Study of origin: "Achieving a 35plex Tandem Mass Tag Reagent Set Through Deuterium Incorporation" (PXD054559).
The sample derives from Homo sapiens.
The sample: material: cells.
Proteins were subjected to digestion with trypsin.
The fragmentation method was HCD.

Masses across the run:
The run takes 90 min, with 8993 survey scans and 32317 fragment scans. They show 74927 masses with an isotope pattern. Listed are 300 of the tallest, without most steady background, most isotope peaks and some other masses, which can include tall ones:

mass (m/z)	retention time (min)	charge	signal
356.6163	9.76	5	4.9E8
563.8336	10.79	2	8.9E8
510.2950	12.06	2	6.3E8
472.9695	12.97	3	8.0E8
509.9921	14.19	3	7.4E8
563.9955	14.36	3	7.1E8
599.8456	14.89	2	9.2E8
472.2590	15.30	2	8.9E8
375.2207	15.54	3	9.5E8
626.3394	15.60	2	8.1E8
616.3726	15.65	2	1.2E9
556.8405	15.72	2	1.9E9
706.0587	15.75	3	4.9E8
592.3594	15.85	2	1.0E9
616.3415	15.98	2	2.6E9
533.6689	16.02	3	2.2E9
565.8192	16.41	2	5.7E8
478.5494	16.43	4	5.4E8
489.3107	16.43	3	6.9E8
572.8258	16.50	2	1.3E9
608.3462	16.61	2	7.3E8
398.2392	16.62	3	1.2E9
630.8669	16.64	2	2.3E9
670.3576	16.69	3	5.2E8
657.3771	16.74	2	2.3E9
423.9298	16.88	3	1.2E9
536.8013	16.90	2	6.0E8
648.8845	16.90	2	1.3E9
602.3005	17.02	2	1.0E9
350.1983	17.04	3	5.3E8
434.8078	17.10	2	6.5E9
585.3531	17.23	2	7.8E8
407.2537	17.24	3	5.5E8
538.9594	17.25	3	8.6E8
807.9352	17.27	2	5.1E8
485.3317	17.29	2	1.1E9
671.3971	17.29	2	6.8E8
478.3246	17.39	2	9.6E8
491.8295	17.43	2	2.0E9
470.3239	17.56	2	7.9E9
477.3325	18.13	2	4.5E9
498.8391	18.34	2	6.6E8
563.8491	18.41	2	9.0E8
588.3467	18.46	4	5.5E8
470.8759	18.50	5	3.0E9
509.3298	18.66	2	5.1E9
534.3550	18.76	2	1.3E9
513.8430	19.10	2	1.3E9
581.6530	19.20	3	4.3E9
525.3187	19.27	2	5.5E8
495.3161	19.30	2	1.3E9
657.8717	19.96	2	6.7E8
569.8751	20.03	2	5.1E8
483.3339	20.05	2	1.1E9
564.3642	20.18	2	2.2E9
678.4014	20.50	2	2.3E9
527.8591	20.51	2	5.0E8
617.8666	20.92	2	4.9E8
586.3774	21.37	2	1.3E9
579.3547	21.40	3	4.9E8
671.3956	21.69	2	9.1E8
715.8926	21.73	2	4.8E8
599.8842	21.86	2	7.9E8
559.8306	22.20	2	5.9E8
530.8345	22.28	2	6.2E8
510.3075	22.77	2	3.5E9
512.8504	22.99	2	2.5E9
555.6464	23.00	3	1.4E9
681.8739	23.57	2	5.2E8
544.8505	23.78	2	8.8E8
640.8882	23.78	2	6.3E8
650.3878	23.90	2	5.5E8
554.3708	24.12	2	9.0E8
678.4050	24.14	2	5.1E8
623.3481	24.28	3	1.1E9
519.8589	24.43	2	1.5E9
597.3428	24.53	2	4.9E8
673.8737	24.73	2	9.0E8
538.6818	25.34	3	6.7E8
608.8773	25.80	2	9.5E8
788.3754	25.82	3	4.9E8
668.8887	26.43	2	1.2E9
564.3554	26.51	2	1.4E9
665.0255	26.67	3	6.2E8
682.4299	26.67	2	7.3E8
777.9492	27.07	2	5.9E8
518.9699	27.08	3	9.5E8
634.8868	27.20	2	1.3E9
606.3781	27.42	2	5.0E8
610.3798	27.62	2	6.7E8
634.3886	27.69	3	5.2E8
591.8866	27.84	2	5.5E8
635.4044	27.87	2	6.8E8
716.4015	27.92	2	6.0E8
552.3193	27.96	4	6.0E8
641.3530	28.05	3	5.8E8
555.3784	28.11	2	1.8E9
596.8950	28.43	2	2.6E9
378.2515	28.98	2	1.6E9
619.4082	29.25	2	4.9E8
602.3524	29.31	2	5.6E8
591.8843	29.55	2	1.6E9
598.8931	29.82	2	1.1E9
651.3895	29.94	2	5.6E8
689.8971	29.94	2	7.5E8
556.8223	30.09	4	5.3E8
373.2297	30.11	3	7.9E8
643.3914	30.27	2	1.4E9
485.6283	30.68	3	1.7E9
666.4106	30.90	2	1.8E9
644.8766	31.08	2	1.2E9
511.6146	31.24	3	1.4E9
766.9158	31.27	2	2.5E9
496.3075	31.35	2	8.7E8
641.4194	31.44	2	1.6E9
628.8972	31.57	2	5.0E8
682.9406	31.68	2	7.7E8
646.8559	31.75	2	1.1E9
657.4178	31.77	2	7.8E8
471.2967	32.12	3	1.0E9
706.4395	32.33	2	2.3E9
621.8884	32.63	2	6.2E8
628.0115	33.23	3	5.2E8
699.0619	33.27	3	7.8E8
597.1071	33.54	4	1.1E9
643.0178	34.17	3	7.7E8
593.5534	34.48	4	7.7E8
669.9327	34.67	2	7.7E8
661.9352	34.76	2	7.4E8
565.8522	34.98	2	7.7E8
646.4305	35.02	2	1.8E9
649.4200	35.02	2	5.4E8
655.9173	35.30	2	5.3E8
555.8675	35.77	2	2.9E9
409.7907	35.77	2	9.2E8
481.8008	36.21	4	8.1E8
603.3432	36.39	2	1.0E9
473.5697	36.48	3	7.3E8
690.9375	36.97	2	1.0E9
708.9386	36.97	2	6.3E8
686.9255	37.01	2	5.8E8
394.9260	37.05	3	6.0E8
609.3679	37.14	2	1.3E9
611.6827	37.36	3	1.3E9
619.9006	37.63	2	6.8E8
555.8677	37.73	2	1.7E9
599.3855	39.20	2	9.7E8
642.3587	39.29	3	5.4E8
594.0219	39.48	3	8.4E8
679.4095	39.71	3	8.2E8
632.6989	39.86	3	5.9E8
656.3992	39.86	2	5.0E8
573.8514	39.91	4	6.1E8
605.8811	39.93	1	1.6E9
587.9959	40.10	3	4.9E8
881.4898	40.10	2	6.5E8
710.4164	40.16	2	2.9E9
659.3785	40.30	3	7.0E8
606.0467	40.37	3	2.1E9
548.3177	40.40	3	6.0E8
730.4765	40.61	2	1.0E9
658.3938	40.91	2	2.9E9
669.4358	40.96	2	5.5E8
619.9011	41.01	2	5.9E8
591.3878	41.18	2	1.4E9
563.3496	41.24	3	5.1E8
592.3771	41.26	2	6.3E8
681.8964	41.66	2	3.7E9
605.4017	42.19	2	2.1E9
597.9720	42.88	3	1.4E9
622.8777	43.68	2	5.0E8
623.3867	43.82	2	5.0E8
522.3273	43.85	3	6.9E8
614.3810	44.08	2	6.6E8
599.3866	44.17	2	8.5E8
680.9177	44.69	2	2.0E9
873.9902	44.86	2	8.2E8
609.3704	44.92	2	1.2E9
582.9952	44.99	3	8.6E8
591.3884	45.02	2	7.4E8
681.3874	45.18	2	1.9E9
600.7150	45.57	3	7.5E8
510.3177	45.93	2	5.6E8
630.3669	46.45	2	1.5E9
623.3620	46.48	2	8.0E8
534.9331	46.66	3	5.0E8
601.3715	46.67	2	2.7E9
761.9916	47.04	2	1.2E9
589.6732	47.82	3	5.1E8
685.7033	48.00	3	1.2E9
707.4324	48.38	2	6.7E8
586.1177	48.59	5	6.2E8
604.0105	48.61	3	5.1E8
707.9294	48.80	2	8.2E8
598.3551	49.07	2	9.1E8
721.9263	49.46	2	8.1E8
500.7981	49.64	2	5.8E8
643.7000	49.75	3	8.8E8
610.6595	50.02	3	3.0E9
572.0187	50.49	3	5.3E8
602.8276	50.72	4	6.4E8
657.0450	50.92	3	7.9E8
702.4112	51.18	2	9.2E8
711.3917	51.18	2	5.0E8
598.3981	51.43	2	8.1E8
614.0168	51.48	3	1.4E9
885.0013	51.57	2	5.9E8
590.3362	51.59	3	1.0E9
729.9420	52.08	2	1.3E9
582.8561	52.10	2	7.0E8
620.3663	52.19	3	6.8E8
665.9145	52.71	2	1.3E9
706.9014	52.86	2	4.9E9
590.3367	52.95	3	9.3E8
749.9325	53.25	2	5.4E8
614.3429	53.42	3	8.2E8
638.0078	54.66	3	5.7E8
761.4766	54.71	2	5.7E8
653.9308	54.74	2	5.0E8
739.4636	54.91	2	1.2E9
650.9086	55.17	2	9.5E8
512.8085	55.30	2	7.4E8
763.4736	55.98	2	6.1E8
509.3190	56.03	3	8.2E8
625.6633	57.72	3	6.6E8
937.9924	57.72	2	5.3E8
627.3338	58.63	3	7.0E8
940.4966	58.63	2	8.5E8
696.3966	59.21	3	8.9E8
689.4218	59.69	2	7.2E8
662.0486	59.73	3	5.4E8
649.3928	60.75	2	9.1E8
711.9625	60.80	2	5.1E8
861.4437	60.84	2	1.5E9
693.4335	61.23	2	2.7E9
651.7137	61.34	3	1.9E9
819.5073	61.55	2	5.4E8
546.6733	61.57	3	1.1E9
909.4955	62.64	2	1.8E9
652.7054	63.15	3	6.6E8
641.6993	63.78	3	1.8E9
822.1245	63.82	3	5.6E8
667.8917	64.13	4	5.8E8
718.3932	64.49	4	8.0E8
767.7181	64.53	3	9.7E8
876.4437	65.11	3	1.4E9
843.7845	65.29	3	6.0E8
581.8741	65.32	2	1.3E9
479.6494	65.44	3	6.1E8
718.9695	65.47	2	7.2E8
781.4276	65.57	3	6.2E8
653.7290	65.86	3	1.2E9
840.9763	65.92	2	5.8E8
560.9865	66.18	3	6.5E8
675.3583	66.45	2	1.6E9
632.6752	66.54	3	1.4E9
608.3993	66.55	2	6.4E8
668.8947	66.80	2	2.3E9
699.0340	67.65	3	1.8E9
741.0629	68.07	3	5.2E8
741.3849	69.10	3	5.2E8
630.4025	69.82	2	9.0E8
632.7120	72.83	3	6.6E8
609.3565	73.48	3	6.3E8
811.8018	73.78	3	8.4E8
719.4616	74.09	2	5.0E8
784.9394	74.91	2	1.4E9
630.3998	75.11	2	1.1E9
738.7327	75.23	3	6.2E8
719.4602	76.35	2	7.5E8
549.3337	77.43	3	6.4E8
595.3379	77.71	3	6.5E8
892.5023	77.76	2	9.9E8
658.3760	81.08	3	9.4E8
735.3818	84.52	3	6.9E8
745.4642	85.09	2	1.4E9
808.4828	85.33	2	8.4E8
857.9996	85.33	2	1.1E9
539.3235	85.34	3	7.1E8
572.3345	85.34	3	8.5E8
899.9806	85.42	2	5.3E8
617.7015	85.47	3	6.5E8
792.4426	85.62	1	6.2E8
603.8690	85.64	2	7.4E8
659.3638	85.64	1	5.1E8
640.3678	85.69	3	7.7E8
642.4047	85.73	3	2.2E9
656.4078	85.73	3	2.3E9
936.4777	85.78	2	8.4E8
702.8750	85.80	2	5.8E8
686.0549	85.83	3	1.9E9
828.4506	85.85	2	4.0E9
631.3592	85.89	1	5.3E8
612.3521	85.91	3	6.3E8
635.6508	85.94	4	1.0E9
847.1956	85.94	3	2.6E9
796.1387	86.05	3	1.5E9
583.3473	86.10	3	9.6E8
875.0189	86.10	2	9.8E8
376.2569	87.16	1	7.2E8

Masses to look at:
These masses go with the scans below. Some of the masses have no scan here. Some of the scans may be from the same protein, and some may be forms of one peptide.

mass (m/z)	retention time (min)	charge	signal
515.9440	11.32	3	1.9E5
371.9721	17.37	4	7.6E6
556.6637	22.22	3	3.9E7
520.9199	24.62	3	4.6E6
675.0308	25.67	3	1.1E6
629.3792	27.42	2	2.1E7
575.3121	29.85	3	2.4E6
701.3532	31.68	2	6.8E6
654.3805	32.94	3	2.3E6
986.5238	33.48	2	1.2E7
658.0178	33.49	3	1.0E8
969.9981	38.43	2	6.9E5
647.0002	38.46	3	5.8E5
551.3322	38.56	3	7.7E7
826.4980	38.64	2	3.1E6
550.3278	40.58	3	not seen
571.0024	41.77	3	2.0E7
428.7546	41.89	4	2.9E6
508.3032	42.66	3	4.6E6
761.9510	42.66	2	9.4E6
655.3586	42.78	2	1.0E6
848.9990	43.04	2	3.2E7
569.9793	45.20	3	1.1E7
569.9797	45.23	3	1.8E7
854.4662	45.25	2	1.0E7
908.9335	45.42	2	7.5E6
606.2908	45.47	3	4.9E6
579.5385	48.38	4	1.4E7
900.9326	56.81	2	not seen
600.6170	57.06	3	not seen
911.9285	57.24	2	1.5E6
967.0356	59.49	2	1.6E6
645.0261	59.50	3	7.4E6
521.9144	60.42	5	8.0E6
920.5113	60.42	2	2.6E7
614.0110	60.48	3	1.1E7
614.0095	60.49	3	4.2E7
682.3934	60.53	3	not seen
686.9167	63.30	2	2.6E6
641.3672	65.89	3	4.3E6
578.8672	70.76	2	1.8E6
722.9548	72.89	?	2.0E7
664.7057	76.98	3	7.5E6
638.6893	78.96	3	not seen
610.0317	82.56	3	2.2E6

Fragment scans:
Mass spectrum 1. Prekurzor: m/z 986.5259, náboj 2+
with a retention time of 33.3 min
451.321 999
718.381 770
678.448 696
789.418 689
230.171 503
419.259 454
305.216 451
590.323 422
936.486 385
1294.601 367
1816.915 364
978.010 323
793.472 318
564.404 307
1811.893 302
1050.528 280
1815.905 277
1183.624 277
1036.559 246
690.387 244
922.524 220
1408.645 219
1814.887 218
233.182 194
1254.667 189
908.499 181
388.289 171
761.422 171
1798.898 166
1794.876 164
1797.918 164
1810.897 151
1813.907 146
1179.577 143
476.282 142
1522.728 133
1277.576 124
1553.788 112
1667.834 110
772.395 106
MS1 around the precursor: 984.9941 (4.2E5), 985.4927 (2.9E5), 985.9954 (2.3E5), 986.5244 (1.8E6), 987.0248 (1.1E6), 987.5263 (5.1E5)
Suggested sequence: (tmtpro)-NGNQAFNEDNLK(tmtpro), 99%
Source protein: Ragulator complex protein LAMTOR2 (LAMTOR2, Q9Y2Q5)
Labelled peaks: cleaved tag = 305.216, b1 = 419.259, y1 = 451.321, b2 = 476.282, y2 = 564.404, b3 = 590.323, y3 = 678.448, a4 = 690.387, b4 = 718.381, a5 = 761.422, b5-NH3 = 772.395, b5 = 789.418, y4 = 793.472, y5 = 922.524, b6 = 936.486, prec-NH3^2+ = 978.010, y6 = 1036.559, b7 = 1050.528, b8 = 1179.577, y7 = 1183.624, y8 = 1254.667, b9-NH3 = 1277.576, b9 = 1294.601, b10 = 1408.645, y11 = 1553.788

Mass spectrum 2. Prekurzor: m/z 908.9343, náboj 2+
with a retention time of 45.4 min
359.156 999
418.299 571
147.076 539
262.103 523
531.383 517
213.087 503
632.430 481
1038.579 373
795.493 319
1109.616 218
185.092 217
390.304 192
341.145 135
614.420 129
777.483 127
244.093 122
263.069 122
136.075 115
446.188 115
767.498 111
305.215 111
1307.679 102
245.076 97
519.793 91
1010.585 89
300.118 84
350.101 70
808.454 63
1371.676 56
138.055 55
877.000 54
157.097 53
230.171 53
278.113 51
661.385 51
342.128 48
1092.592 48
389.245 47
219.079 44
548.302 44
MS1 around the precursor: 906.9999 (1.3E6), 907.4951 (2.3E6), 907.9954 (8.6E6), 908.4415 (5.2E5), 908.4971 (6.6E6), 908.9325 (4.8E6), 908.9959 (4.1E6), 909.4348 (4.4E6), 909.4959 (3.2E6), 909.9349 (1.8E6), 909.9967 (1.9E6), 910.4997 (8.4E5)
Suggested sequence: (tmtpro)-IITYNEAM(ox)DSPDQ, 99%
Source protein: FMR1-interacting protein NUFIP2 (NUFIP2, Q7Z417)
Labelled peaks: immonium Y = 136.075, y1 = 147.076, internal SP-CO = 157.097, internal SP = 185.092, internal PD = 213.087, internal AM(ox) = 219.079, y2-H2O = 244.093, y2-NH3 = 245.076, y2 = 262.103, internal M(ox)D = 263.069, internal YN = 278.113, internal DSP = 300.118, cleaved tag = 305.215, y3-H2O = 341.145, y3-NH3 = 342.128, internal M(ox)DS = 350.101, y3 = 359.156, a1 = 390.304, b1 = 418.299, y4 = 446.188, b2 = 531.383, b3-H2O = 614.420, b3 = 632.430, a4 = 767.498, b4-H2O = 777.483, b4 = 795.493, a6 = 1010.585, b6 = 1038.579, b7-NH3 = 1092.592, b7 = 1109.616, b9-CH4SO = 1307.679, b9 = 1371.676

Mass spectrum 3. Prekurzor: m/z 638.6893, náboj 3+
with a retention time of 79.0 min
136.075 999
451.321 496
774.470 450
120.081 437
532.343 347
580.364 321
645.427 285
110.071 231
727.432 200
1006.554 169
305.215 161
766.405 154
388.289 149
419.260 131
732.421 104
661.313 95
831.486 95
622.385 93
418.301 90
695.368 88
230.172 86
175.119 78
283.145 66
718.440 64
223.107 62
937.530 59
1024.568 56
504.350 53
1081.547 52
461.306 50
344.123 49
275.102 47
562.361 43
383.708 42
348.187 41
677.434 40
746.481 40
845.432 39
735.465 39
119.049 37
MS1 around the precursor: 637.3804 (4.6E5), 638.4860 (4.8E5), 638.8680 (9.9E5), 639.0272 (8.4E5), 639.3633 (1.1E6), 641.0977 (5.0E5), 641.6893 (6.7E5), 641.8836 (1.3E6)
Suggested sequence: (tmtpro)-NLLEYSYFEK(tmtpro), 99%
Source protein: Zinc finger protein 738 (ZNF738, Q8NE65)
Labelled peaks: immonium F = 120.081, immonium Y = 136.075, cleaved tag = 305.215, b1 = 419.260, y1 = 451.321, a2 = 504.350, b2 = 532.343, y2 = 580.364, b3 = 645.427, y3 = 727.432, b4 = 774.470, b5 = 937.530, b6-H2O = 1006.554, b6 = 1024.568

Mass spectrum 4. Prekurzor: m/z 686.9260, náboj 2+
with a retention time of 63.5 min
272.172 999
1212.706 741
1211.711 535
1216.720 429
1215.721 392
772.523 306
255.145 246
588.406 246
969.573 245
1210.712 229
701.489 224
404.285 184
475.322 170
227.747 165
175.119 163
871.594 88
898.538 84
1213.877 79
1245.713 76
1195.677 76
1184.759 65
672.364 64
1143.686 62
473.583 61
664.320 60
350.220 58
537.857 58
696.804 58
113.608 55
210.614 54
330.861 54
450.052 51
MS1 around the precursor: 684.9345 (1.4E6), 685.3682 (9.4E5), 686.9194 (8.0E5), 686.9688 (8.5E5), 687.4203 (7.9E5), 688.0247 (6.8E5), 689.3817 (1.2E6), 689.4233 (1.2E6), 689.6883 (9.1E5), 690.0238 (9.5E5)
Suggested sequence: (tmtpro)-VALLAVTEPR, 99%
Source protein: CASP8-associated protein 2 (CASP8AP2, Q9UKL3)
Labelled peaks: y1 = 175.119, y2-NH3 = 255.145, y2 = 272.172, b1 = 404.285, b2 = 475.322, b3 = 588.406, y6 = 672.364, b4 = 701.489, b5 = 772.523, b6 = 871.594, y8 = 898.538, y9 = 969.573

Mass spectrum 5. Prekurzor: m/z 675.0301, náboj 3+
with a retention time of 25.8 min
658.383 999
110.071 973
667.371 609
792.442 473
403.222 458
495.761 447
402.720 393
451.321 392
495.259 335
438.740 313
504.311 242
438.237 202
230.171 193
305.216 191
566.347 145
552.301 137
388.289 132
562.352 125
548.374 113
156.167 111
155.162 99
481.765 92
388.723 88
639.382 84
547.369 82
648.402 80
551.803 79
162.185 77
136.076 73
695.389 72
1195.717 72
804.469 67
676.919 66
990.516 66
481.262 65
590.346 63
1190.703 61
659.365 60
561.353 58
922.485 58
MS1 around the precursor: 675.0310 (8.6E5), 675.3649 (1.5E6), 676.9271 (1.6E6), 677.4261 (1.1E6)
Suggested sequence: (tmtpro)-AGAYHANLEPEDK(tmtpro), 99%
Source protein: ATP-dependent DNA helicase Q1 (RECQL, P46063)
Labelled peaks: immonium H = 110.071, immonium Y = 136.076, cleaved tag = 305.216, b5^2+ = 402.720, b6^2+ = 438.237, y1 = 451.321, b7^2+ = 495.259, b3 = 504.311, b8^2+ = 551.803, y2 = 566.347, a4 = 639.382, b4 = 667.371, y3 = 695.389, y4 = 792.442

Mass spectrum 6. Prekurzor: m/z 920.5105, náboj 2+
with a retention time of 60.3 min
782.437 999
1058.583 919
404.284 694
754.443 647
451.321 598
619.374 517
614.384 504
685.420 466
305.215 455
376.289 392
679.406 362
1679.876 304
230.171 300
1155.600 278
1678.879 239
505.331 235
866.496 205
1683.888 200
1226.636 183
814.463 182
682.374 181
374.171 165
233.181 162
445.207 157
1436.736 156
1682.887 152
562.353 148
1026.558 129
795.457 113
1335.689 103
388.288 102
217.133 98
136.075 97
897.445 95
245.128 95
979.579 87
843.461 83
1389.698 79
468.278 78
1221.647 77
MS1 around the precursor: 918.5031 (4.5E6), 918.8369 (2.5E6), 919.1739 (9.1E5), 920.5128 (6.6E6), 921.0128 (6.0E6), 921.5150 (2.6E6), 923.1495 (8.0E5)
Suggested sequence: (tmtpro)-VTGGYPFEAYK(tmtpro), 99%
Source protein: Ubiquitin-like modifier-activating enzyme 6 (UBA6, A0AVT1)
Labelled peaks: immonium Y = 136.075, internal PF-CO = 217.133, internal PF = 245.128, cleaved tag = 305.215, internal PFE = 374.171, a1 = 376.289, b1 = 404.284, internal PFEA = 445.207, y1 = 451.321, b2 = 505.331, b3 = 562.353, y2 = 614.384, b4 = 619.374, y3 = 685.420, a5 = 754.443, b5 = 782.437, y4 = 814.463, b7 = 1026.558, y6 = 1058.583, b8 = 1155.600, y7 = 1221.647, b9 = 1226.636, y9 = 1335.689, b10 = 1389.698, y10 = 1436.736

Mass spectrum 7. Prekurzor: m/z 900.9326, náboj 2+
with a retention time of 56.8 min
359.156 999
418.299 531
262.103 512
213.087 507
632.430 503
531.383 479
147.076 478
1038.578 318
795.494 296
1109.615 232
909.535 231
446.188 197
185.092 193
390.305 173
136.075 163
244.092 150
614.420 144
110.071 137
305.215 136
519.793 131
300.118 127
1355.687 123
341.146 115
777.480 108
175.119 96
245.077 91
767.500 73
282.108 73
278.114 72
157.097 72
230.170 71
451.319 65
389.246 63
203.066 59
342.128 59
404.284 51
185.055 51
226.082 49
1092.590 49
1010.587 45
Relative to scan 2, this peptide measures about 16.00 Da lighter. Recurring here: scan 2's b3, b4, b6, b7, y1, y2, y3 and y4. Moved by the same mass: that scan's b9 to 1355.687.
Suggested sequence: (tmtpro)-IITYNEAMDSPDQ, 99%
Source protein: FMR1-interacting protein NUFIP2 (NUFIP2, Q7Z417)
Labelled peaks: immonium Y = 136.075, y1 = 147.076, internal SP-CO = 157.097, internal DS-H2O = 185.055, internal SP = 185.092, internal DS = 203.066, internal PD = 213.087, y2-H2O = 244.092, y2-NH3 = 245.077, y2 = 262.103, internal YN = 278.114, internal DSP-H2O = 282.108, internal DSP = 300.118, cleaved tag = 305.215, y3-H2O = 341.146, y3-NH3 = 342.128, y3 = 359.156, a1 = 390.305, b1 = 418.299, y4 = 446.188, b2 = 531.383, b3-H2O = 614.420, b3 = 632.430, a4 = 767.500, b4-H2O = 777.480, b4 = 795.494, b5 = 909.535, a6 = 1010.587, b6 = 1038.578, b7-NH3 = 1092.590, b7 = 1109.615, b9 = 1355.687

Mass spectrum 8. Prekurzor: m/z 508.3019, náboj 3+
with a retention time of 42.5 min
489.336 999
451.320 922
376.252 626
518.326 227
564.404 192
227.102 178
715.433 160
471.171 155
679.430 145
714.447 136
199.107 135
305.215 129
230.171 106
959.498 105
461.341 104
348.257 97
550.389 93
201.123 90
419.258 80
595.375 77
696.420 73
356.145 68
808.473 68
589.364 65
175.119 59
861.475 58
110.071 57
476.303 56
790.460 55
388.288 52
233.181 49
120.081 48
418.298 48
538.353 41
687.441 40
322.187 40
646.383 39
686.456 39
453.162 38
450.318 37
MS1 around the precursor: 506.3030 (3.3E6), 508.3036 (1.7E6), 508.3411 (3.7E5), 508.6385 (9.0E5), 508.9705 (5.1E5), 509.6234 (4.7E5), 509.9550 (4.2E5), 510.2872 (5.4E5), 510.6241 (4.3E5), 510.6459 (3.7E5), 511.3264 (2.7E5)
Suggested sequence: (tmtpro)-AIPEEDLK(tmtpro), 99%
Source protein: Phosphatase and actin regulator 4 (PHACTR4, Q8IZ21)
Labelled peaks: internal PE-CO = 199.107, internal PE = 227.102, cleaved tag = 305.215, a1 = 348.257, internal PEE = 356.145, b1 = 376.252, y1 = 451.320, a2 = 461.341, internal PEED = 471.171, b2 = 489.336, y2 = 564.404, y3 = 679.430, a4 = 687.441, b4 = 715.433, y4-H2O = 790.460, y4 = 808.473, b6 = 959.498

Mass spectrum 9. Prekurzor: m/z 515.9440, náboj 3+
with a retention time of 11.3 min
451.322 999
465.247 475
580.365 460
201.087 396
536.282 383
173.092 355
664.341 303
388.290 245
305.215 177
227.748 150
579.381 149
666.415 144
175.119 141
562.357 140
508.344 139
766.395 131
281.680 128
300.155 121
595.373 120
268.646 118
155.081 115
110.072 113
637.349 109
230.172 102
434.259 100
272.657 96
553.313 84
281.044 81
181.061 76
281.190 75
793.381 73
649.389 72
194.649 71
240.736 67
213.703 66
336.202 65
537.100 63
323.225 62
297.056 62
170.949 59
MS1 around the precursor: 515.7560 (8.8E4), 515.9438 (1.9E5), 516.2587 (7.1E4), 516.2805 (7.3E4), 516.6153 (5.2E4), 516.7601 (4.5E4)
Suggested sequence: (tmtpro)-C(cam)AQESSQK(tmtpro), 99%
Source protein: Isoform 2 of Myomegalin (PDE4DIP, Q5VU43-2) (or a close relative)
Labelled peaks: y2-NH3^2+ = 281.680, cleaved tag = 305.215, y1 = 451.322, b1 = 465.247, b2 = 536.282, y2-NH3 = 562.357, y2 = 579.381, y3-NH3 = 649.389, b3 = 664.341, y3 = 666.415, b4 = 793.381

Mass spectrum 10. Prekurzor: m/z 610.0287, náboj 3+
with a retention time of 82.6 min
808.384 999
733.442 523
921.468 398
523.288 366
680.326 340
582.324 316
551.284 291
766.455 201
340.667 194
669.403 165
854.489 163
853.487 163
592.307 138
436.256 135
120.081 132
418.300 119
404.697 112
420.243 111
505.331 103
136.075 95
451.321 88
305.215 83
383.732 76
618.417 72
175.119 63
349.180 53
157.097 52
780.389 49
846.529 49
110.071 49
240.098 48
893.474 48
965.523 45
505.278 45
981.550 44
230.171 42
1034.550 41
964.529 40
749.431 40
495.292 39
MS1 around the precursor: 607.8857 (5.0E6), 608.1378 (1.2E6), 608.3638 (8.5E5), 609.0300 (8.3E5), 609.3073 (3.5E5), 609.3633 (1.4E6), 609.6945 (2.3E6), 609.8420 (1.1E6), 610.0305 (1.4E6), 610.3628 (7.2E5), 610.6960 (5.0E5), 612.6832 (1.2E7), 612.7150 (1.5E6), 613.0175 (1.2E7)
Suggested sequence: (tmtpro)-LSLDIQSPPNIGLR via the M+1 peak, 99%
Source protein: Bromodomain and WD repeat-containing protein 1 (BRWD1, Q9NSI6)
Labelled peaks: y1 = 175.119, cleaved tag = 305.215, y7^2+ = 383.732, b1 = 418.300, internal PNIGL = 495.292, b2 = 505.331, b3 = 618.417, y6 = 669.403, b4 = 733.442, y7-NH3 = 749.431, y7 = 766.455, b5 = 846.529, y8 = 853.487, y8 M+1 = 854.489, y9-NH3 = 964.529, y9 = 981.550

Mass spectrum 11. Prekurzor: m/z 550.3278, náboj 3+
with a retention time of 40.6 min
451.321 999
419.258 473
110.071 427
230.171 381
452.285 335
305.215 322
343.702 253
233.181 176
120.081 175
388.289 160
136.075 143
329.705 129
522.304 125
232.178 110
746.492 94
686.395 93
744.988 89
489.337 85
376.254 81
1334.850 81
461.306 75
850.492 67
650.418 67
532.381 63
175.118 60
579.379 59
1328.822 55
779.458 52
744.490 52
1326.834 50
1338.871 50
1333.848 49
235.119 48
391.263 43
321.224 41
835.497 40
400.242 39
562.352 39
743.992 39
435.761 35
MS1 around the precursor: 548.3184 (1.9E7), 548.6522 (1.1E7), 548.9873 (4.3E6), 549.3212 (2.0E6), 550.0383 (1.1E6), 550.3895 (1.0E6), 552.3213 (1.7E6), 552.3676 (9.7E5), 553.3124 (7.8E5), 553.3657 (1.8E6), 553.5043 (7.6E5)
Suggested sequence: (tmtpro)-FPHLAEAQK(tmtpro), 99%
Source protein: Large ribosomal subunit protein uL29m (MRPL47, Q9HD33)
Labelled peaks: immonium H = 110.071, immonium F = 120.081, internal PH = 235.119, cleaved tag = 305.215, b3^2+ = 343.702, b4^2+ = 400.242, b5^2+ = 435.761, y1 = 451.321, b1 = 452.285, y2-NH3 = 562.352, y2 = 579.379, y3 = 650.418, b3 = 686.395, y4 = 779.458, y5 = 850.492

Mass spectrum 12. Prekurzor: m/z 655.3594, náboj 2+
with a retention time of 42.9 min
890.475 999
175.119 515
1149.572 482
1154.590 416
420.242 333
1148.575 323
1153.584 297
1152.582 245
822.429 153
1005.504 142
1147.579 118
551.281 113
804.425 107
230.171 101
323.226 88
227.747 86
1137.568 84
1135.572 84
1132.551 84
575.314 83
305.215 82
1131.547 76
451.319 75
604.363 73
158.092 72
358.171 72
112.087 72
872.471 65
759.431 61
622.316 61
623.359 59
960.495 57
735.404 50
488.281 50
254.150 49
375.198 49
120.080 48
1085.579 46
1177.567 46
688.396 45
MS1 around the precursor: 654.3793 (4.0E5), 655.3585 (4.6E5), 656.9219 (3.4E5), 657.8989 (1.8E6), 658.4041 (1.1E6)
Suggested sequence: (tmtpro)-N(deam)MALSIAER, 99%
Source protein: Nuclear pore complex protein Nup93 (NUP93, Q8N1F7)
Labelled peaks: immonium R-NH3 = 112.087, y1-NH3 = 158.092, y1 = 175.119, cleaved tag = 305.215, y3-NH3 = 358.171, y3 = 375.198, b1 = 420.242, y4 = 488.281, b2 = 551.281, y5 = 575.314, b3 = 622.316, y6 = 688.396, b4 = 735.404, y7 = 759.431, b5-H2O = 804.425, b5 = 822.429, y8-H2O = 872.471, y8 = 890.475

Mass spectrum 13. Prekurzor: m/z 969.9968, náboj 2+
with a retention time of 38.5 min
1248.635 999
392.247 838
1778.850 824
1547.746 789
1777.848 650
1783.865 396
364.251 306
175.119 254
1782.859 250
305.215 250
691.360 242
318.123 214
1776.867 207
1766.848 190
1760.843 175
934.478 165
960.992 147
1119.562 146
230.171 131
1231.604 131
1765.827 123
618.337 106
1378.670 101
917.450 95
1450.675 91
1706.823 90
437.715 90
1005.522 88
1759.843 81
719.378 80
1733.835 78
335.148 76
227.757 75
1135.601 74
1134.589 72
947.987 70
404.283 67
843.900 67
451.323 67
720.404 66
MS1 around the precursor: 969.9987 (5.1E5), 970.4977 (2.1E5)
Suggested sequence: (tmtpro)-SPSDNSLNTTGIIC(cam)R, 99%
Source protein: Trafficking protein particle complex subunit 10 (TRAPPC10, P48553)
Labelled peaks: y1 = 175.119, cleaved tag = 305.215, y2-NH3 = 318.123, y2 = 335.148, a1 = 364.251, b1 = 392.247, y5 = 618.337, b4 = 691.360, y6 = 719.378, y8-NH3 = 917.450, y8 = 934.478, prec-H2O^2+ = 960.992, b7 = 1005.522, b8 = 1119.562, y10 = 1134.589, y10 M+1 = 1135.601, y11-NH3 = 1231.604, y11 = 1248.635, b11 = 1378.670, y13 = 1450.675, y14 = 1547.746

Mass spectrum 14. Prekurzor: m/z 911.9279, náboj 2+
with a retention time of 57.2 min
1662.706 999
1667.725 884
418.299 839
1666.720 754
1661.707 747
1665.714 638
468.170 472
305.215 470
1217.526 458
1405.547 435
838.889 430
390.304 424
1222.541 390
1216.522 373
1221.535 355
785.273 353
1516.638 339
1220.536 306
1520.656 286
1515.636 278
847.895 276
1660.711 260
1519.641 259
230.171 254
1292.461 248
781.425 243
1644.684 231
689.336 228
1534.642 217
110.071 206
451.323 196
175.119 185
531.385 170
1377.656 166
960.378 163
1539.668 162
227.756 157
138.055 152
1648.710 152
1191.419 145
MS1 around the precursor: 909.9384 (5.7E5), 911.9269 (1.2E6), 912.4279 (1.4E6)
Suggested sequence: (tmtpro)-IITYNEAMDSPDQ + a sodium ion in place of a proton (+21.982 Da) (site open), 40%
Source protein: FMR1-interacting protein NUFIP2 (NUFIP2, Q7Z417), if the peptide is right
Labelled peaks: cleaved tag = 305.215, a1 = 390.304, b1 = 418.299, b2 = 531.385, y7 = 785.273, y10 = 1191.419, y11 = 1292.461, b9 = 1377.656, y12 = 1405.547

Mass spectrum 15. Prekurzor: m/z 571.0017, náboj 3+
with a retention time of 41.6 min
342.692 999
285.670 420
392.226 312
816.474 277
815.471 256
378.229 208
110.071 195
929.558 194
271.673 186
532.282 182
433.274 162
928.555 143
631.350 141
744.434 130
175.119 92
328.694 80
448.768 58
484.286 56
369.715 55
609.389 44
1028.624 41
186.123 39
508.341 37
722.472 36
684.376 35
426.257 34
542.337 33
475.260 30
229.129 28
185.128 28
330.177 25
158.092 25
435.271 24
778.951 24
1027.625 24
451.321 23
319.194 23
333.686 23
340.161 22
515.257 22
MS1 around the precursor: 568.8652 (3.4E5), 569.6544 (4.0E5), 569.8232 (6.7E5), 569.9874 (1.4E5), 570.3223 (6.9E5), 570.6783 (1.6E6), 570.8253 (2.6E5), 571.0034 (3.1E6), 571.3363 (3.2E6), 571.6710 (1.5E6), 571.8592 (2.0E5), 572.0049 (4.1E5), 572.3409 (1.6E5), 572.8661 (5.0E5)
Suggested sequence: (tmtpro)-AGHNVIALVGGATAR, 99%
Source protein: Tyrosine--tRNA ligase, mitochondrial (YARS2, Q9Y2Z4)
Labelled peaks: immonium H = 110.071, y1-NH3 = 158.092, y1 = 175.119, internal IA = 185.128, y2-NH3 = 229.129, b3^2+ = 285.670, y3-NH3 = 330.177, b4-H2O^2+ = 333.686, b4^2+ = 342.692, b5^2+ = 392.226, b2 = 433.274, b6^2+ = 448.768, y5 = 475.260, b7^2+ = 484.286, y6-NH3 = 515.257, y6 = 532.282, a3 = 542.337, y7 = 631.350, b4 = 684.376, y8 = 744.434, y9 = 815.471, y10 = 928.555, y11 = 1027.625

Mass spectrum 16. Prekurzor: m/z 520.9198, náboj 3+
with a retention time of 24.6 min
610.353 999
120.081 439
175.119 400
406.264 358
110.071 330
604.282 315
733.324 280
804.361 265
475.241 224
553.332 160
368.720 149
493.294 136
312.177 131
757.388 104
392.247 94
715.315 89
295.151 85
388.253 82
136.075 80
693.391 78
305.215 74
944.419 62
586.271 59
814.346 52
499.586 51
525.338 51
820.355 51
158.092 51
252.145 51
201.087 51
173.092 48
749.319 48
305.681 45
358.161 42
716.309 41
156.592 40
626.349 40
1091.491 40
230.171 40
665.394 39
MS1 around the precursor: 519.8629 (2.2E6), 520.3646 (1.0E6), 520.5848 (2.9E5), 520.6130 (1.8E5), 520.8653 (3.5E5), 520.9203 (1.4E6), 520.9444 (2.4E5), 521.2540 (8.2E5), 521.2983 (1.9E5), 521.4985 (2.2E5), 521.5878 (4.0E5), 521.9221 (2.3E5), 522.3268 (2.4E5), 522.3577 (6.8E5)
Suggested sequence: (tmtpro)-TFGM(ox)AEEYHR, 99%
Source protein: Nuclear pore complex protein Nup93 (NUP93, Q8N1F7)
Labelled peaks: immonium H = 110.071, immonium F = 120.081, immonium Y = 136.075, y2^2+ = 156.592, y1-NH3 = 158.092, internal AE-CO = 173.092, y1 = 175.119, internal AE = 201.087, y2-NH3 = 295.151, cleaved tag = 305.215, y2 = 312.177, y5-H2O^2+ = 358.161, b1 = 406.264, y3 = 475.241, prec-CH4SO^3+ = 499.586, a2 = 525.338, b2 = 553.332, y4-H2O = 586.271, y4 = 604.282, b3 = 610.353, b4-CH4SO = 693.391, y5-H2O = 715.315, y5 = 733.324, b4 = 757.388, y6 = 804.361, y8-CH4SO = 944.419, y9-CH4SO = 1091.491

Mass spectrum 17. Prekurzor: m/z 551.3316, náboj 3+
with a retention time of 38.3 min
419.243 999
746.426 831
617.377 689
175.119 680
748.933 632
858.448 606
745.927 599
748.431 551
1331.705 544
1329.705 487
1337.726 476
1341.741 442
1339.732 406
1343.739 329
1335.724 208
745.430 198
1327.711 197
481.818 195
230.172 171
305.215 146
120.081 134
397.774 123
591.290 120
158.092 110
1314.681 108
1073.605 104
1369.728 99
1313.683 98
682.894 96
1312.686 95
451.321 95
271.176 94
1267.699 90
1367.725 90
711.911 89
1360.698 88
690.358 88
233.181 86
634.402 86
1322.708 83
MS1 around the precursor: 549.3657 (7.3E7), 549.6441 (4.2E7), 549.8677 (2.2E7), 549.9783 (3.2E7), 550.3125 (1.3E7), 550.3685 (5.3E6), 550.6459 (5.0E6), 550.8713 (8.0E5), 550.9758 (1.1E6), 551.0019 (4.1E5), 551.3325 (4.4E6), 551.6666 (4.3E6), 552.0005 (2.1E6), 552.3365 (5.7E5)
Suggested sequence: (tmtpro)-GK(tmtpro)PAVGDMLR, 99%
Source protein: FMR1-interacting protein NUFIP2 (NUFIP2, Q7Z417)
Labelled peaks: y1-NH3 = 158.092, y1 = 175.119, y2-NH3 = 271.176, cleaved tag = 305.215, b2^2+ = 397.774, y3 = 419.243, b4^2+ = 481.818, y5 = 591.290, b7^2+ = 617.377, b8^2+ = 682.894, y6 = 690.358, y8 = 858.448

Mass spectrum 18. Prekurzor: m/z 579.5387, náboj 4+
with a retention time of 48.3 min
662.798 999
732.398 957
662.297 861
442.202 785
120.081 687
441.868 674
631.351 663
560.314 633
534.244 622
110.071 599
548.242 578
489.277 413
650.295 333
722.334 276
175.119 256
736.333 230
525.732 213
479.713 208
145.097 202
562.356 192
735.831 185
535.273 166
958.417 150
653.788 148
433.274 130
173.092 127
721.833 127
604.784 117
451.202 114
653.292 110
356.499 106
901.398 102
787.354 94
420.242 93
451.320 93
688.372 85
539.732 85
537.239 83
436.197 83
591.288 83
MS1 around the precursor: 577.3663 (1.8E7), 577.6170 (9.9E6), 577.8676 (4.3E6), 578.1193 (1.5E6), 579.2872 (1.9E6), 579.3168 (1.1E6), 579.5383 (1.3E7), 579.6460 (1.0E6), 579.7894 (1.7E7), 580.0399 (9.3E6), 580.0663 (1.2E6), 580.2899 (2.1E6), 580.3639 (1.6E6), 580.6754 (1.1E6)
Suggested sequence: (tmtpro)-DDDHNGHIDFITAASNLR, 99%
Source protein: Ubiquitin-like modifier-activating enzyme 6 (UBA6, A0AVT1)
Labelled peaks: immonium H = 110.071, immonium F = 120.081, internal TA-CO = 145.097, internal TA = 173.092, y1 = 175.119, b1 = 420.242, b9^3+ = 441.868, b5-H2O^2+ = 442.202, b5^2+ = 451.202, b6^2+ = 479.713, y4 = 489.277, b2 = 535.273, b7-NH3^2+ = 539.732, b7^2+ = 548.242, y5 = 560.314, b8^2+ = 604.784, y6 = 631.351, b3 = 650.295, b9-H2O^2+ = 653.292, b9-NH3^2+ = 653.788, b9^2+ = 662.297, b9^2+ M+1 = 662.798, y7 = 732.398, b10^2+ = 735.831, b10^2+ M+1 = 736.333, b4 = 787.354, b5 = 901.398, b6 = 958.417

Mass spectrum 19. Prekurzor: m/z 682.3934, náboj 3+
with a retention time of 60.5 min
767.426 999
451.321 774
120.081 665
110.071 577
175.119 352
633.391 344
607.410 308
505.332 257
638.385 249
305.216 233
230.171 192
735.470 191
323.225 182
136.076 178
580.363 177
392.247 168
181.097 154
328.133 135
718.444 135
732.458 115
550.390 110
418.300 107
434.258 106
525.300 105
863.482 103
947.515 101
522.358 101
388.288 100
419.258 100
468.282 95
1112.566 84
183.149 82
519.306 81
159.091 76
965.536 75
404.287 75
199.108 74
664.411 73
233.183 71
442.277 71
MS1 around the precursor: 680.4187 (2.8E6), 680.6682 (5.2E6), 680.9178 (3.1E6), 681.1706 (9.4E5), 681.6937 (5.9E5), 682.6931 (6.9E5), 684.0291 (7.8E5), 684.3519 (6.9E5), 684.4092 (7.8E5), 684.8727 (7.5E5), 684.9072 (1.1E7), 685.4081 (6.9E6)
Suggested sequence: (tmtpro)-YGIEPTM(ox)VVQGVK(tmtpro), 99%
Source protein: Ubiquitin-like modifier-activating enzyme 6 (UBA6, A0AVT1)
Labelled peaks: immonium Y = 136.076, internal PT-H2O = 181.097, internal PT = 199.108, cleaved tag = 305.216, y1 = 451.321, b1 = 468.282, b2 = 525.300, y2 = 550.390, y3 = 607.410, b3 = 638.385, y4-NH3 = 718.444, y4 = 735.470, b4 = 767.426, b6-H2O = 947.515, b6 = 965.536, b7 = 1112.566

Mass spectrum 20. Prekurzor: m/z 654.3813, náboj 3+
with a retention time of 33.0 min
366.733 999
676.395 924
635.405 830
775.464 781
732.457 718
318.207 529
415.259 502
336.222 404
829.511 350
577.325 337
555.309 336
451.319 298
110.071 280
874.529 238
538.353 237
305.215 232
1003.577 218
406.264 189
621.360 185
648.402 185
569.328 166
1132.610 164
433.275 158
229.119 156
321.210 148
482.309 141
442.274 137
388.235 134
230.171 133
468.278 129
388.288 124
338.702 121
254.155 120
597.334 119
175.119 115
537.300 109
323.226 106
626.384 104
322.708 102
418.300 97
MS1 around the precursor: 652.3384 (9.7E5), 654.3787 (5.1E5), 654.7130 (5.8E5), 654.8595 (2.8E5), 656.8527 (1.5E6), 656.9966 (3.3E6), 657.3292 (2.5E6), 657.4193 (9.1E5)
Suggested sequence: (tmtpro)-QSGVVVEEPPPSK(tmtpro), 99%
Source protein: Cyclin-dependent kinase 12 (CDK12, Q9NYV4)
Labelled peaks: internal VE = 229.119, cleaved tag = 305.215, y3^2+ = 318.207, y4^2+ = 366.733, y5^2+ = 415.259, b1 = 433.275, y1 = 451.319, y2 = 538.353, b3 = 577.325, y3 = 635.405, a4 = 648.402, b4 = 676.395, y4 = 732.457, b5 = 775.464, y5 = 829.511, b6 = 874.529, b7 = 1003.577, b8 = 1132.610

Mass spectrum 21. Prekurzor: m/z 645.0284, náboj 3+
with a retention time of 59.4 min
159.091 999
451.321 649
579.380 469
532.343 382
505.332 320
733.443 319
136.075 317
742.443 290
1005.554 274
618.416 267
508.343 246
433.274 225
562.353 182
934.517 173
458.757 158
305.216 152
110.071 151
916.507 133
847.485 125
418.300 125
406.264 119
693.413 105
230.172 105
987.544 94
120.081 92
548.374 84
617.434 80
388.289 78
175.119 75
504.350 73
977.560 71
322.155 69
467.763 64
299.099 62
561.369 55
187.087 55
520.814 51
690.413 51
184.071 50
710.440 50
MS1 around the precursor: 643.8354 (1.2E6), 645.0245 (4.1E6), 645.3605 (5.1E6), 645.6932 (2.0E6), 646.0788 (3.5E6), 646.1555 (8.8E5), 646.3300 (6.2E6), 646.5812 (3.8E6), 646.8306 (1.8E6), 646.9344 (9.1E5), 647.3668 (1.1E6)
Suggested sequence: (tmtpro)-TVLDNSAWYQK(tmtpro), 99%
Source protein: Tyrosine--tRNA ligase, mitochondrial (YARS2, Q9Y2Z4)
Labelled peaks: immonium Y = 136.075, immonium W = 159.091, cleaved tag = 305.216, b1 = 406.264, y1 = 451.321, b2 = 505.332, y2-H2O = 561.369, y2-NH3 = 562.353, y2 = 579.380, b3 = 618.416, b4 = 733.443, y3 = 742.443, b5 = 847.485, b6-H2O = 916.507, b6 = 934.517, a7 = 977.560, b7-H2O = 987.544, b7 = 1005.554

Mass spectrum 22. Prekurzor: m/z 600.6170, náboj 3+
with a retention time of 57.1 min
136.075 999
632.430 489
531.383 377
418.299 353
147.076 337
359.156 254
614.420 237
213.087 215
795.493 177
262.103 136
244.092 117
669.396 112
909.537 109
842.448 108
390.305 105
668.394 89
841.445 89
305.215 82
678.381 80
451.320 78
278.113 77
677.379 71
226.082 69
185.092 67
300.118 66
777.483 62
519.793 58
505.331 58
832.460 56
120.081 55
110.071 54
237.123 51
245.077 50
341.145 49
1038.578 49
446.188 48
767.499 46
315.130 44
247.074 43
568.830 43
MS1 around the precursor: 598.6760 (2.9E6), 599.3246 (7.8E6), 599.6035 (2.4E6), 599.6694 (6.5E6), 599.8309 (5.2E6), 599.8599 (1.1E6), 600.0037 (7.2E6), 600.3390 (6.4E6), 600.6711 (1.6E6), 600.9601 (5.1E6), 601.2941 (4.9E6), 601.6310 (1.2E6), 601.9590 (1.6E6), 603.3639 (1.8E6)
Suggested sequence: no reliable match

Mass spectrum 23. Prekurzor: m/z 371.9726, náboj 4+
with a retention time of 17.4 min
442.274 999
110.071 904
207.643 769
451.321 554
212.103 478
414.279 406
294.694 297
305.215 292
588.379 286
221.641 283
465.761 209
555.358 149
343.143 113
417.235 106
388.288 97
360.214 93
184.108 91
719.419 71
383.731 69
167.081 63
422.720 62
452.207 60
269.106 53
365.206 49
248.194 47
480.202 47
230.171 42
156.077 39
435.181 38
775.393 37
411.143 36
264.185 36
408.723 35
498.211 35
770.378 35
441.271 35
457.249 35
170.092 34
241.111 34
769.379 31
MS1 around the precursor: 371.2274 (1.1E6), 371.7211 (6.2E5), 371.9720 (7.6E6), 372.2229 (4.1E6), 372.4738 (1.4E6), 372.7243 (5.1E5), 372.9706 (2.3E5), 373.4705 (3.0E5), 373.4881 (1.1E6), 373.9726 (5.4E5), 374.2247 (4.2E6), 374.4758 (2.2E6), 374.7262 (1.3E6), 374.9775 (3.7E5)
Suggested sequence: (tmtpro)-HIPNMHK(tmtpro), 99%
Source protein: FERM domain-containing protein 6 (FRMD6, Q96NE9)
Labelled peaks: immonium H = 110.071, internal PN-CO = 184.108, internal PN = 212.103, b1^2+ = 221.641, internal MH-CO = 241.111, internal MH = 269.106, y2^2+ = 294.694, cleaved tag = 305.215, internal PNM = 343.143, y3^2+ = 360.214, b4^2+ = 383.731, y4-NH3^2+ = 408.723, a1 = 414.279, y4^2+ = 417.235, b1 = 442.274, y1 = 451.321, y5-NH3^2+ = 457.249, y5^2+ = 465.761, internal PNMH = 480.202, b2 = 555.358, y2 = 588.379, y3 = 719.419

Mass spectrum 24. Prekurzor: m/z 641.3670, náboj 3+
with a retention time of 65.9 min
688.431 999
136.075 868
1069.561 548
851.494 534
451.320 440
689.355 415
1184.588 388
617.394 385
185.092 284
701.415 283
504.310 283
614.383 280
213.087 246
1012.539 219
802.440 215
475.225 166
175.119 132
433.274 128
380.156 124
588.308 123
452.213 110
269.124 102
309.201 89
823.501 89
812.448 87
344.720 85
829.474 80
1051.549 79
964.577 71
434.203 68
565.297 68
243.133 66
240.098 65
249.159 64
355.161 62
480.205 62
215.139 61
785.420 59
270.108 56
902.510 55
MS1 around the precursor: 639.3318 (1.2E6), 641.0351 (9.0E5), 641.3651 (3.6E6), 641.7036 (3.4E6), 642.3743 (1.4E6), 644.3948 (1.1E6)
Suggested sequence: (tmtpro)-QALAYLEQSYK(tmtpro), 99%
Source protein: Nuclear pore complex protein Nup93 (NUP93, Q8N1F7)
Labelled peaks: immonium Y = 136.075, internal LE-CO = 215.139, internal LE = 243.133, b1 = 433.274, y1 = 451.320, b2 = 504.310, y2 = 614.383, b3 = 617.394, b4 = 688.431, y3 = 701.415, y4-NH3 = 812.448, a5 = 823.501, y4 = 829.474, b5 = 851.494, b6 = 964.577

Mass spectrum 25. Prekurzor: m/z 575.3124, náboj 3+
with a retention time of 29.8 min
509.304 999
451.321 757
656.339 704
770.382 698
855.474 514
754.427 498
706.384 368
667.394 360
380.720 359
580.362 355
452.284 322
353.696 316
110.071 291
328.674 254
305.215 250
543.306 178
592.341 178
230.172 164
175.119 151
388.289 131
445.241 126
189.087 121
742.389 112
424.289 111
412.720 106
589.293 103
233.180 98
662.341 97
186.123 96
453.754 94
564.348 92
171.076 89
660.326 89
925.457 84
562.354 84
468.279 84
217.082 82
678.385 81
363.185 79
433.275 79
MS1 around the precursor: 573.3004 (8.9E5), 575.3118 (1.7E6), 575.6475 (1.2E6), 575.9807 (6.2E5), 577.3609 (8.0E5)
Suggested sequence: (tmtpro)-FGM(ox)NVTSSEK(tmtpro), 99%
Source protein: Phosphatidylinositol-3,5-bisphosphate 3-phosphatase MTMR14 (MTMR14, Q8NCE2)
Labelled peaks: internal TS-H2O = 171.076, internal TS = 189.087, internal SE = 217.082, cleaved tag = 305.215, a1 = 424.289, y1 = 451.321, b1 = 452.284, b2 = 509.304, y2-H2O = 562.354, y2 = 580.362, b3-CH4SO = 592.341, b3 = 656.339, y3 = 667.394, b4-CH4SO = 706.384, a4 = 742.389, y4 = 754.427, b4 = 770.382, y5 = 855.474

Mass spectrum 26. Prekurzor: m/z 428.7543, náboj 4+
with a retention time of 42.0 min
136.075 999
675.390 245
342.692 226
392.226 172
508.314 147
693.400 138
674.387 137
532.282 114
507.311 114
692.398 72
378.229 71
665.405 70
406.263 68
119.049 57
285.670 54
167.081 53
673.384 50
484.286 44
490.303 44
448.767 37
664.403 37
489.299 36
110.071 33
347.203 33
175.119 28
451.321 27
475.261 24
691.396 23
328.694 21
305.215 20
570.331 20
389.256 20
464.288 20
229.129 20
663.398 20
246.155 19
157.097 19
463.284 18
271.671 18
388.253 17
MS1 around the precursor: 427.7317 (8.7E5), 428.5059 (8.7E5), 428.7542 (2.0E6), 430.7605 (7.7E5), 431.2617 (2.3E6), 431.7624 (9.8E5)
Suggested sequence: (tmtpro)-AGHNVIALVGGATAR via the M+1 peak, 99%
Source protein: Tyrosine--tRNA ligase, mitochondrial (YARS2, Q9Y2Z4)
Labelled peaks: immonium H = 110.071, y1 = 175.119, y2-NH3 = 229.129, y2 = 246.155, b3^2+ = 285.670, cleaved tag = 305.215, b4^2+ = 342.692, y3 = 347.203, b5^2+ = 392.226, b6^2+ = 448.767, y5 = 475.261, b7^2+ = 484.286, y6 = 532.282, b3 = 570.331, b12-NH3^2+ = 674.387

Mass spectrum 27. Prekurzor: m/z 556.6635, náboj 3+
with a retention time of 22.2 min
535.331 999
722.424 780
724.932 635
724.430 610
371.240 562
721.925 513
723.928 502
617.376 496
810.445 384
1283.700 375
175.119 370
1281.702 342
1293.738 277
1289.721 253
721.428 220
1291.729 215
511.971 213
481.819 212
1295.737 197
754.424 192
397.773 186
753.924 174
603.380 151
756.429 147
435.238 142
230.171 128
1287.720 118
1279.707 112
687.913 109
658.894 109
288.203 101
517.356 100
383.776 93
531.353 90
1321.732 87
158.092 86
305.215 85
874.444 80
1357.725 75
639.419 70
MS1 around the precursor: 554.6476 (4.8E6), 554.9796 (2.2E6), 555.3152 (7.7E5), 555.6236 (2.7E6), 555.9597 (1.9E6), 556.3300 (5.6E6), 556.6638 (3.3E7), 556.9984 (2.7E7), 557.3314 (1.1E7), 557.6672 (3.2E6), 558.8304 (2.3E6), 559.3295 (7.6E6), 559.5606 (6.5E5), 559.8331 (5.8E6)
Compared with scan 17, the neutral mass is about 16.00 Da heavier. Recurring here: that scan's b2^2+, b4^2+, b7^2+ and y1. Moved by the same mass: scan 17's y3 to 435.238, y8 to 874.444.
Suggested sequence: (tmtpro)-GK(tmtpro)PAVGDM(ox)LR, 99%
Source protein: FMR1-interacting protein NUFIP2 (NUFIP2, Q7Z417)
Labelled peaks: y1-NH3 = 158.092, y1 = 175.119, y2 = 288.203, cleaved tag = 305.215, y3-CH4SO = 371.240, b2^2+ = 397.773, y3 = 435.238, b4^2+ = 481.819, b5^2+ = 531.353, prec-CH4SO^3+ = 535.331, b7^2+ = 617.376, y8-CH4SO = 810.445, y8 = 874.444, y9-NH3 = 1289.721

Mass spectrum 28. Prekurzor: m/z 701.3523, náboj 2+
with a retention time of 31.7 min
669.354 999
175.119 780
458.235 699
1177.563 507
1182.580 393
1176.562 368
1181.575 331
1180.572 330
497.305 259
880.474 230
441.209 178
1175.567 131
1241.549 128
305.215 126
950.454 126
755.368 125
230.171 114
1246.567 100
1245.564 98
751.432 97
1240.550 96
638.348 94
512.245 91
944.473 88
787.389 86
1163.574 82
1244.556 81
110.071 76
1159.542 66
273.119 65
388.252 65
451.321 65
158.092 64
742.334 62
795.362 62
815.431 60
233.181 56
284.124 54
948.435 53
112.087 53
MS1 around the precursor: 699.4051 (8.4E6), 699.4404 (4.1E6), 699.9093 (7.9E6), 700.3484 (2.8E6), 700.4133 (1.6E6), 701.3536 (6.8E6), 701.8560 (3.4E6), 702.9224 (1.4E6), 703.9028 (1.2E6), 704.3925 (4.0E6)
Suggested sequence: (tmtpro)-M(ox)YSIEPADR, 99%
Source protein: Ubiquitin-like modifier-activating enzyme 6 (UBA6, A0AVT1)
Labelled peaks: immonium R-NH3 = 112.087, y1-NH3 = 158.092, y1 = 175.119, y2-NH3 = 273.119, internal PAD = 284.124, cleaved tag = 305.215, y4-NH3 = 441.209, y4 = 458.235, b3-CH4SO = 638.348, prec-CH4SO^2+ = 669.354, b4-CH4SO = 751.432, y7 = 787.389, b4 = 815.431, b5-CH4SO = 880.474, b5 = 944.473, y8 = 950.454

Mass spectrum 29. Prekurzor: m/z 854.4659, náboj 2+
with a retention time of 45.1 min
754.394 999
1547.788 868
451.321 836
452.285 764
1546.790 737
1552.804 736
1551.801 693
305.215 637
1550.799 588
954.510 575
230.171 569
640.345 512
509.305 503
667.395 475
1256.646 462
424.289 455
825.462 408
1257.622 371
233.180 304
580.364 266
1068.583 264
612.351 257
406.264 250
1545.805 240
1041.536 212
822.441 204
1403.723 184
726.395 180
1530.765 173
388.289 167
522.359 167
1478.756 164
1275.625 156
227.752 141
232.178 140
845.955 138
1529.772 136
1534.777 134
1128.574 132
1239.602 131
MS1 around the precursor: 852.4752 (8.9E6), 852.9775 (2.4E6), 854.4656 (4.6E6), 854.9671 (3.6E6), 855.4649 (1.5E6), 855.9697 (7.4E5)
Against scan 25, this peptide measures about 16.00 Da lighter. The peaks in common include scan 25's b1, b2, y1, y2 and y3. Shifted by that mass: scan 25's b3 to 640.345, b4 to 754.394.
Suggested sequence: (tmtpro)-FGMNVTSSEK(tmtpro), 99%
Source protein: Phosphatidylinositol-3,5-bisphosphate 3-phosphatase MTMR14 (MTMR14, Q8NCE2)
Labelled peaks: cleaved tag = 305.215, a1 = 424.289, y1 = 451.321, b1 = 452.285, b2 = 509.305, y2 = 580.364, a3 = 612.351, b3 = 640.345, y3 = 667.395, a4 = 726.395, b4 = 754.394, prec-NH3^2+ = 845.955, b6 = 954.510, b7 = 1041.536, y7 = 1068.583, b8 = 1128.574, b9-H2O = 1239.602, y9 = 1256.646, b9 = 1257.622

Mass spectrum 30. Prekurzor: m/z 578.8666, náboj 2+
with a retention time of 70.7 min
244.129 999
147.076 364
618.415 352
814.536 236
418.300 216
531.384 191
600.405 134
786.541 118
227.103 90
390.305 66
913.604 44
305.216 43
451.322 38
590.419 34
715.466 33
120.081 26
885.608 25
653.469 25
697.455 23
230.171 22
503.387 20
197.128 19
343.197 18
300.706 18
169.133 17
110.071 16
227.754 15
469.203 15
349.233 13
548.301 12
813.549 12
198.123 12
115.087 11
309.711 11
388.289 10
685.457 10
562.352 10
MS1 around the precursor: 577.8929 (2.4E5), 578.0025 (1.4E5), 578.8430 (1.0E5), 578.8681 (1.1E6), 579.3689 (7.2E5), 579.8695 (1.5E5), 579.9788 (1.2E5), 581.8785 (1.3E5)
Suggested sequence: (tmtpro)-LLSPVVPQ, 99%
Source protein: Nuclear pore complex protein Nup93 (NUP93, Q8N1F7)
Labelled peaks: y1 = 147.076, internal PV-CO = 169.133, internal PV = 197.128, y2-NH3 = 227.103, y2 = 244.129, cleaved tag = 305.216, y3 = 343.197, a1 = 390.305, b1 = 418.300, a2 = 503.387, b2 = 531.384, a3 = 590.419, b3-H2O = 600.405, b3 = 618.415, b4-H2O = 697.455, b4 = 715.466, a5 = 786.541, b5 = 814.536, a6 = 885.608, b6 = 913.604

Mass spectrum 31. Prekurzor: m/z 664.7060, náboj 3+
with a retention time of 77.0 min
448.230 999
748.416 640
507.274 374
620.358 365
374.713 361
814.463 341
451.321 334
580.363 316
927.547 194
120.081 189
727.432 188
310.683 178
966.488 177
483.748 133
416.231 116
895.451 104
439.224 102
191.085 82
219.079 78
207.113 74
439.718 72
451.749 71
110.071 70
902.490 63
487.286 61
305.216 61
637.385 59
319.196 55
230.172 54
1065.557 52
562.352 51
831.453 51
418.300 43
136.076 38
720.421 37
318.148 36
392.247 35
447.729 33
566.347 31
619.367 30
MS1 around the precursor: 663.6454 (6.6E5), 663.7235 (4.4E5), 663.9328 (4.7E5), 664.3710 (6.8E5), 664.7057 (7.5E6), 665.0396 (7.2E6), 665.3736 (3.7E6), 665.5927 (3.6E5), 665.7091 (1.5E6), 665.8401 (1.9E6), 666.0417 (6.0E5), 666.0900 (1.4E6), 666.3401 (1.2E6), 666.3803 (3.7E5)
Suggested sequence: (tmtpro)-SDLQM(ox)AVLSFEK(tmtpro), 99%
Source protein: Ubiquitin-like modifier-activating enzyme 6 (UBA6, A0AVT1)
Labelled peaks: immonium F = 120.081, internal M(ox)A-CO = 191.085, internal M(ox)A = 219.079, cleaved tag = 305.216, internal M(ox)AV = 318.148, b1 = 392.247, y1 = 451.321, b2 = 507.274, y2-H2O = 562.352, y2 = 580.363, b3 = 620.358, a4 = 720.421, y3 = 727.432, b4 = 748.416, y4 = 814.463, b5-CH4SO = 831.453, b5 = 895.451, b6-CH4SO = 902.490, y5 = 927.547, b6 = 966.488, b7 = 1065.557

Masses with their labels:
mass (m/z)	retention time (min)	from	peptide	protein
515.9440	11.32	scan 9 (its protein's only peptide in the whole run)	(tmtpro)-C(cam)AQESSQK(tmtpro)	PDE4DIP (or a close relative) (rests on one peptide)
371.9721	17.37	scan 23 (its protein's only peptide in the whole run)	(tmtpro)-HIPNMHK(tmtpro)	FRMD6 (rests on one peptide)
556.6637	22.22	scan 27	(tmtpro)-GK(tmtpro)PAVGDM(ox)LR	NUFIP2
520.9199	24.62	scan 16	(tmtpro)-TFGM(ox)AEEYHR	NUP93
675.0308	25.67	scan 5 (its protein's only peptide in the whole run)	(tmtpro)-AGAYHANLEPEDK(tmtpro)	RECQL (rests on one peptide)
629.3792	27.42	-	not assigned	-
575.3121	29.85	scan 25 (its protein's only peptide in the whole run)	(tmtpro)-FGM(ox)NVTSSEK(tmtpro)	MTMR14 (rests on one peptide)
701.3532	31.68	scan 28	(tmtpro)-M(ox)YSIEPADR	UBA6
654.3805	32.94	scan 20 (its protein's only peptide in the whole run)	(tmtpro)-QSGVVVEEPPPSK(tmtpro)	CDK12 (rests on one peptide)
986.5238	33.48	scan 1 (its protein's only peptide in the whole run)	(tmtpro)-NGNQAFNEDNLK(tmtpro)	LAMTOR2 (rests on one peptide)
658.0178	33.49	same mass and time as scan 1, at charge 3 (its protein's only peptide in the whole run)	(tmtpro)-NGNQAFNEDNLK(tmtpro)	LAMTOR2 (rests on one peptide)
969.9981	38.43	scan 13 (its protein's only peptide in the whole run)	(tmtpro)-SPSDNSLNTTGIIC(cam)R	TRAPPC10 (rests on one peptide)
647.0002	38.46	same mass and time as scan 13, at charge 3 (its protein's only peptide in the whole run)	(tmtpro)-SPSDNSLNTTGIIC(cam)R	TRAPPC10 (rests on one peptide)
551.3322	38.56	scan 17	(tmtpro)-GK(tmtpro)PAVGDMLR	NUFIP2
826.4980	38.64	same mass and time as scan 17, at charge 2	(tmtpro)-GK(tmtpro)PAVGDMLR	NUFIP2
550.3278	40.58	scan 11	(tmtpro)-FPHLAEAQK(tmtpro)	MRPL47
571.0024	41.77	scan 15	(tmtpro)-AGHNVIALVGGATAR	YARS2
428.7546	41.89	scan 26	(tmtpro)-AGHNVIALVGGATAR via the M+1 peak	YARS2
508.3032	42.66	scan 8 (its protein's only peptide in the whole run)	(tmtpro)-AIPEEDLK(tmtpro)	PHACTR4 (rests on one peptide)
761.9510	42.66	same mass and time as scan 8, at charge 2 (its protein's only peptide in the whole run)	(tmtpro)-AIPEEDLK(tmtpro)	PHACTR4 (rests on one peptide)
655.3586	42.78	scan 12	(tmtpro)-N(deam)MALSIAER	NUP93
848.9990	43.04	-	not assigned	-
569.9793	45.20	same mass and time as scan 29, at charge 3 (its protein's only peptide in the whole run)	(tmtpro)-FGMNVTSSEK(tmtpro)	MTMR14 (rests on one peptide)
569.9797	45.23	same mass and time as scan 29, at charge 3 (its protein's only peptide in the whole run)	(tmtpro)-FGMNVTSSEK(tmtpro)	MTMR14 (rests on one peptide)
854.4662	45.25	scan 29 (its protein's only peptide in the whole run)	(tmtpro)-FGMNVTSSEK(tmtpro)	MTMR14 (rests on one peptide)
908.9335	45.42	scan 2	(tmtpro)-IITYNEAM(ox)DSPDQ	NUFIP2
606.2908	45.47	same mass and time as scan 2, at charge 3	(tmtpro)-IITYNEAM(ox)DSPDQ	NUFIP2
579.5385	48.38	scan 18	(tmtpro)-DDDHNGHIDFITAASNLR	UBA6
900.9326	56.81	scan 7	(tmtpro)-IITYNEAMDSPDQ	NUFIP2
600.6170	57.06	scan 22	not assigned	-
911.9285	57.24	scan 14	(tmtpro)-IITYNEAMDSPDQ, carrying a sodium ion in place of a proton (+21.982 Da) at an undetermined site (only a guess)	NUFIP2, if the peptide is right
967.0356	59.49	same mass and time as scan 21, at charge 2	(tmtpro)-TVLDNSAWYQK(tmtpro)	YARS2
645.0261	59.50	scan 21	(tmtpro)-TVLDNSAWYQK(tmtpro)	YARS2
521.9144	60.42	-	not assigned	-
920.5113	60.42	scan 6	(tmtpro)-VTGGYPFEAYK(tmtpro)	UBA6
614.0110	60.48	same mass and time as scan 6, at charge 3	(tmtpro)-VTGGYPFEAYK(tmtpro)	UBA6
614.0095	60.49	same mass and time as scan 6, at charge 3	(tmtpro)-VTGGYPFEAYK(tmtpro)	UBA6
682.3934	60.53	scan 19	(tmtpro)-YGIEPTM(ox)VVQGVK(tmtpro)	UBA6
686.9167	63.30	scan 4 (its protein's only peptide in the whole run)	(tmtpro)-VALLAVTEPR	CASP8AP2 (rests on one peptide)
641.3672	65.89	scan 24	(tmtpro)-QALAYLEQSYK(tmtpro)	NUP93
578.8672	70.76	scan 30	(tmtpro)-LLSPVVPQ	NUP93
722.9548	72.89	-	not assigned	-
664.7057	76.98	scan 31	(tmtpro)-SDLQM(ox)AVLSFEK(tmtpro)	UBA6
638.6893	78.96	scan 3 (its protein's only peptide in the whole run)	(tmtpro)-NLLEYSYFEK(tmtpro)	ZNF738 (rests on one peptide)
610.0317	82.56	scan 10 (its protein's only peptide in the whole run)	(tmtpro)-LSLDIQSPPNIGLR via the M+1 peak	BRWD1 (rests on one peptide)

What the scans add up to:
- Scans 2, 7, 17 and 27: 2 peptides of FMR1-interacting protein NUFIP2 (NUFIP2, Q7Z417). These scans cover residues 292-301 and 683-695 of its 695 residues. Scan 14 may belong here too.
- Scans 6, 18, 19, 28 and 31: 5 peptides of Ubiquitin-like modifier-activating enzyme 6 (UBA6, A0AVT1). These scans cover residues 840-869, 872-880, 912-922 and 979-991 of its 1052 residues.
- Scans 12, 16, 24 and 30: 4 peptides of Nuclear pore complex protein Nup93 (NUP93, Q8N1F7). These scans cover residues 121-130, 257-267, 645-652 and 665-673 of its 819 residues.
- Scans 15, 21 and 26: 2 peptides of Tyrosine--tRNA ligase, mitochondrial (YARS2, Q9Y2Z4). These scans cover residues 104-118 and 169-179 of its 477 residues.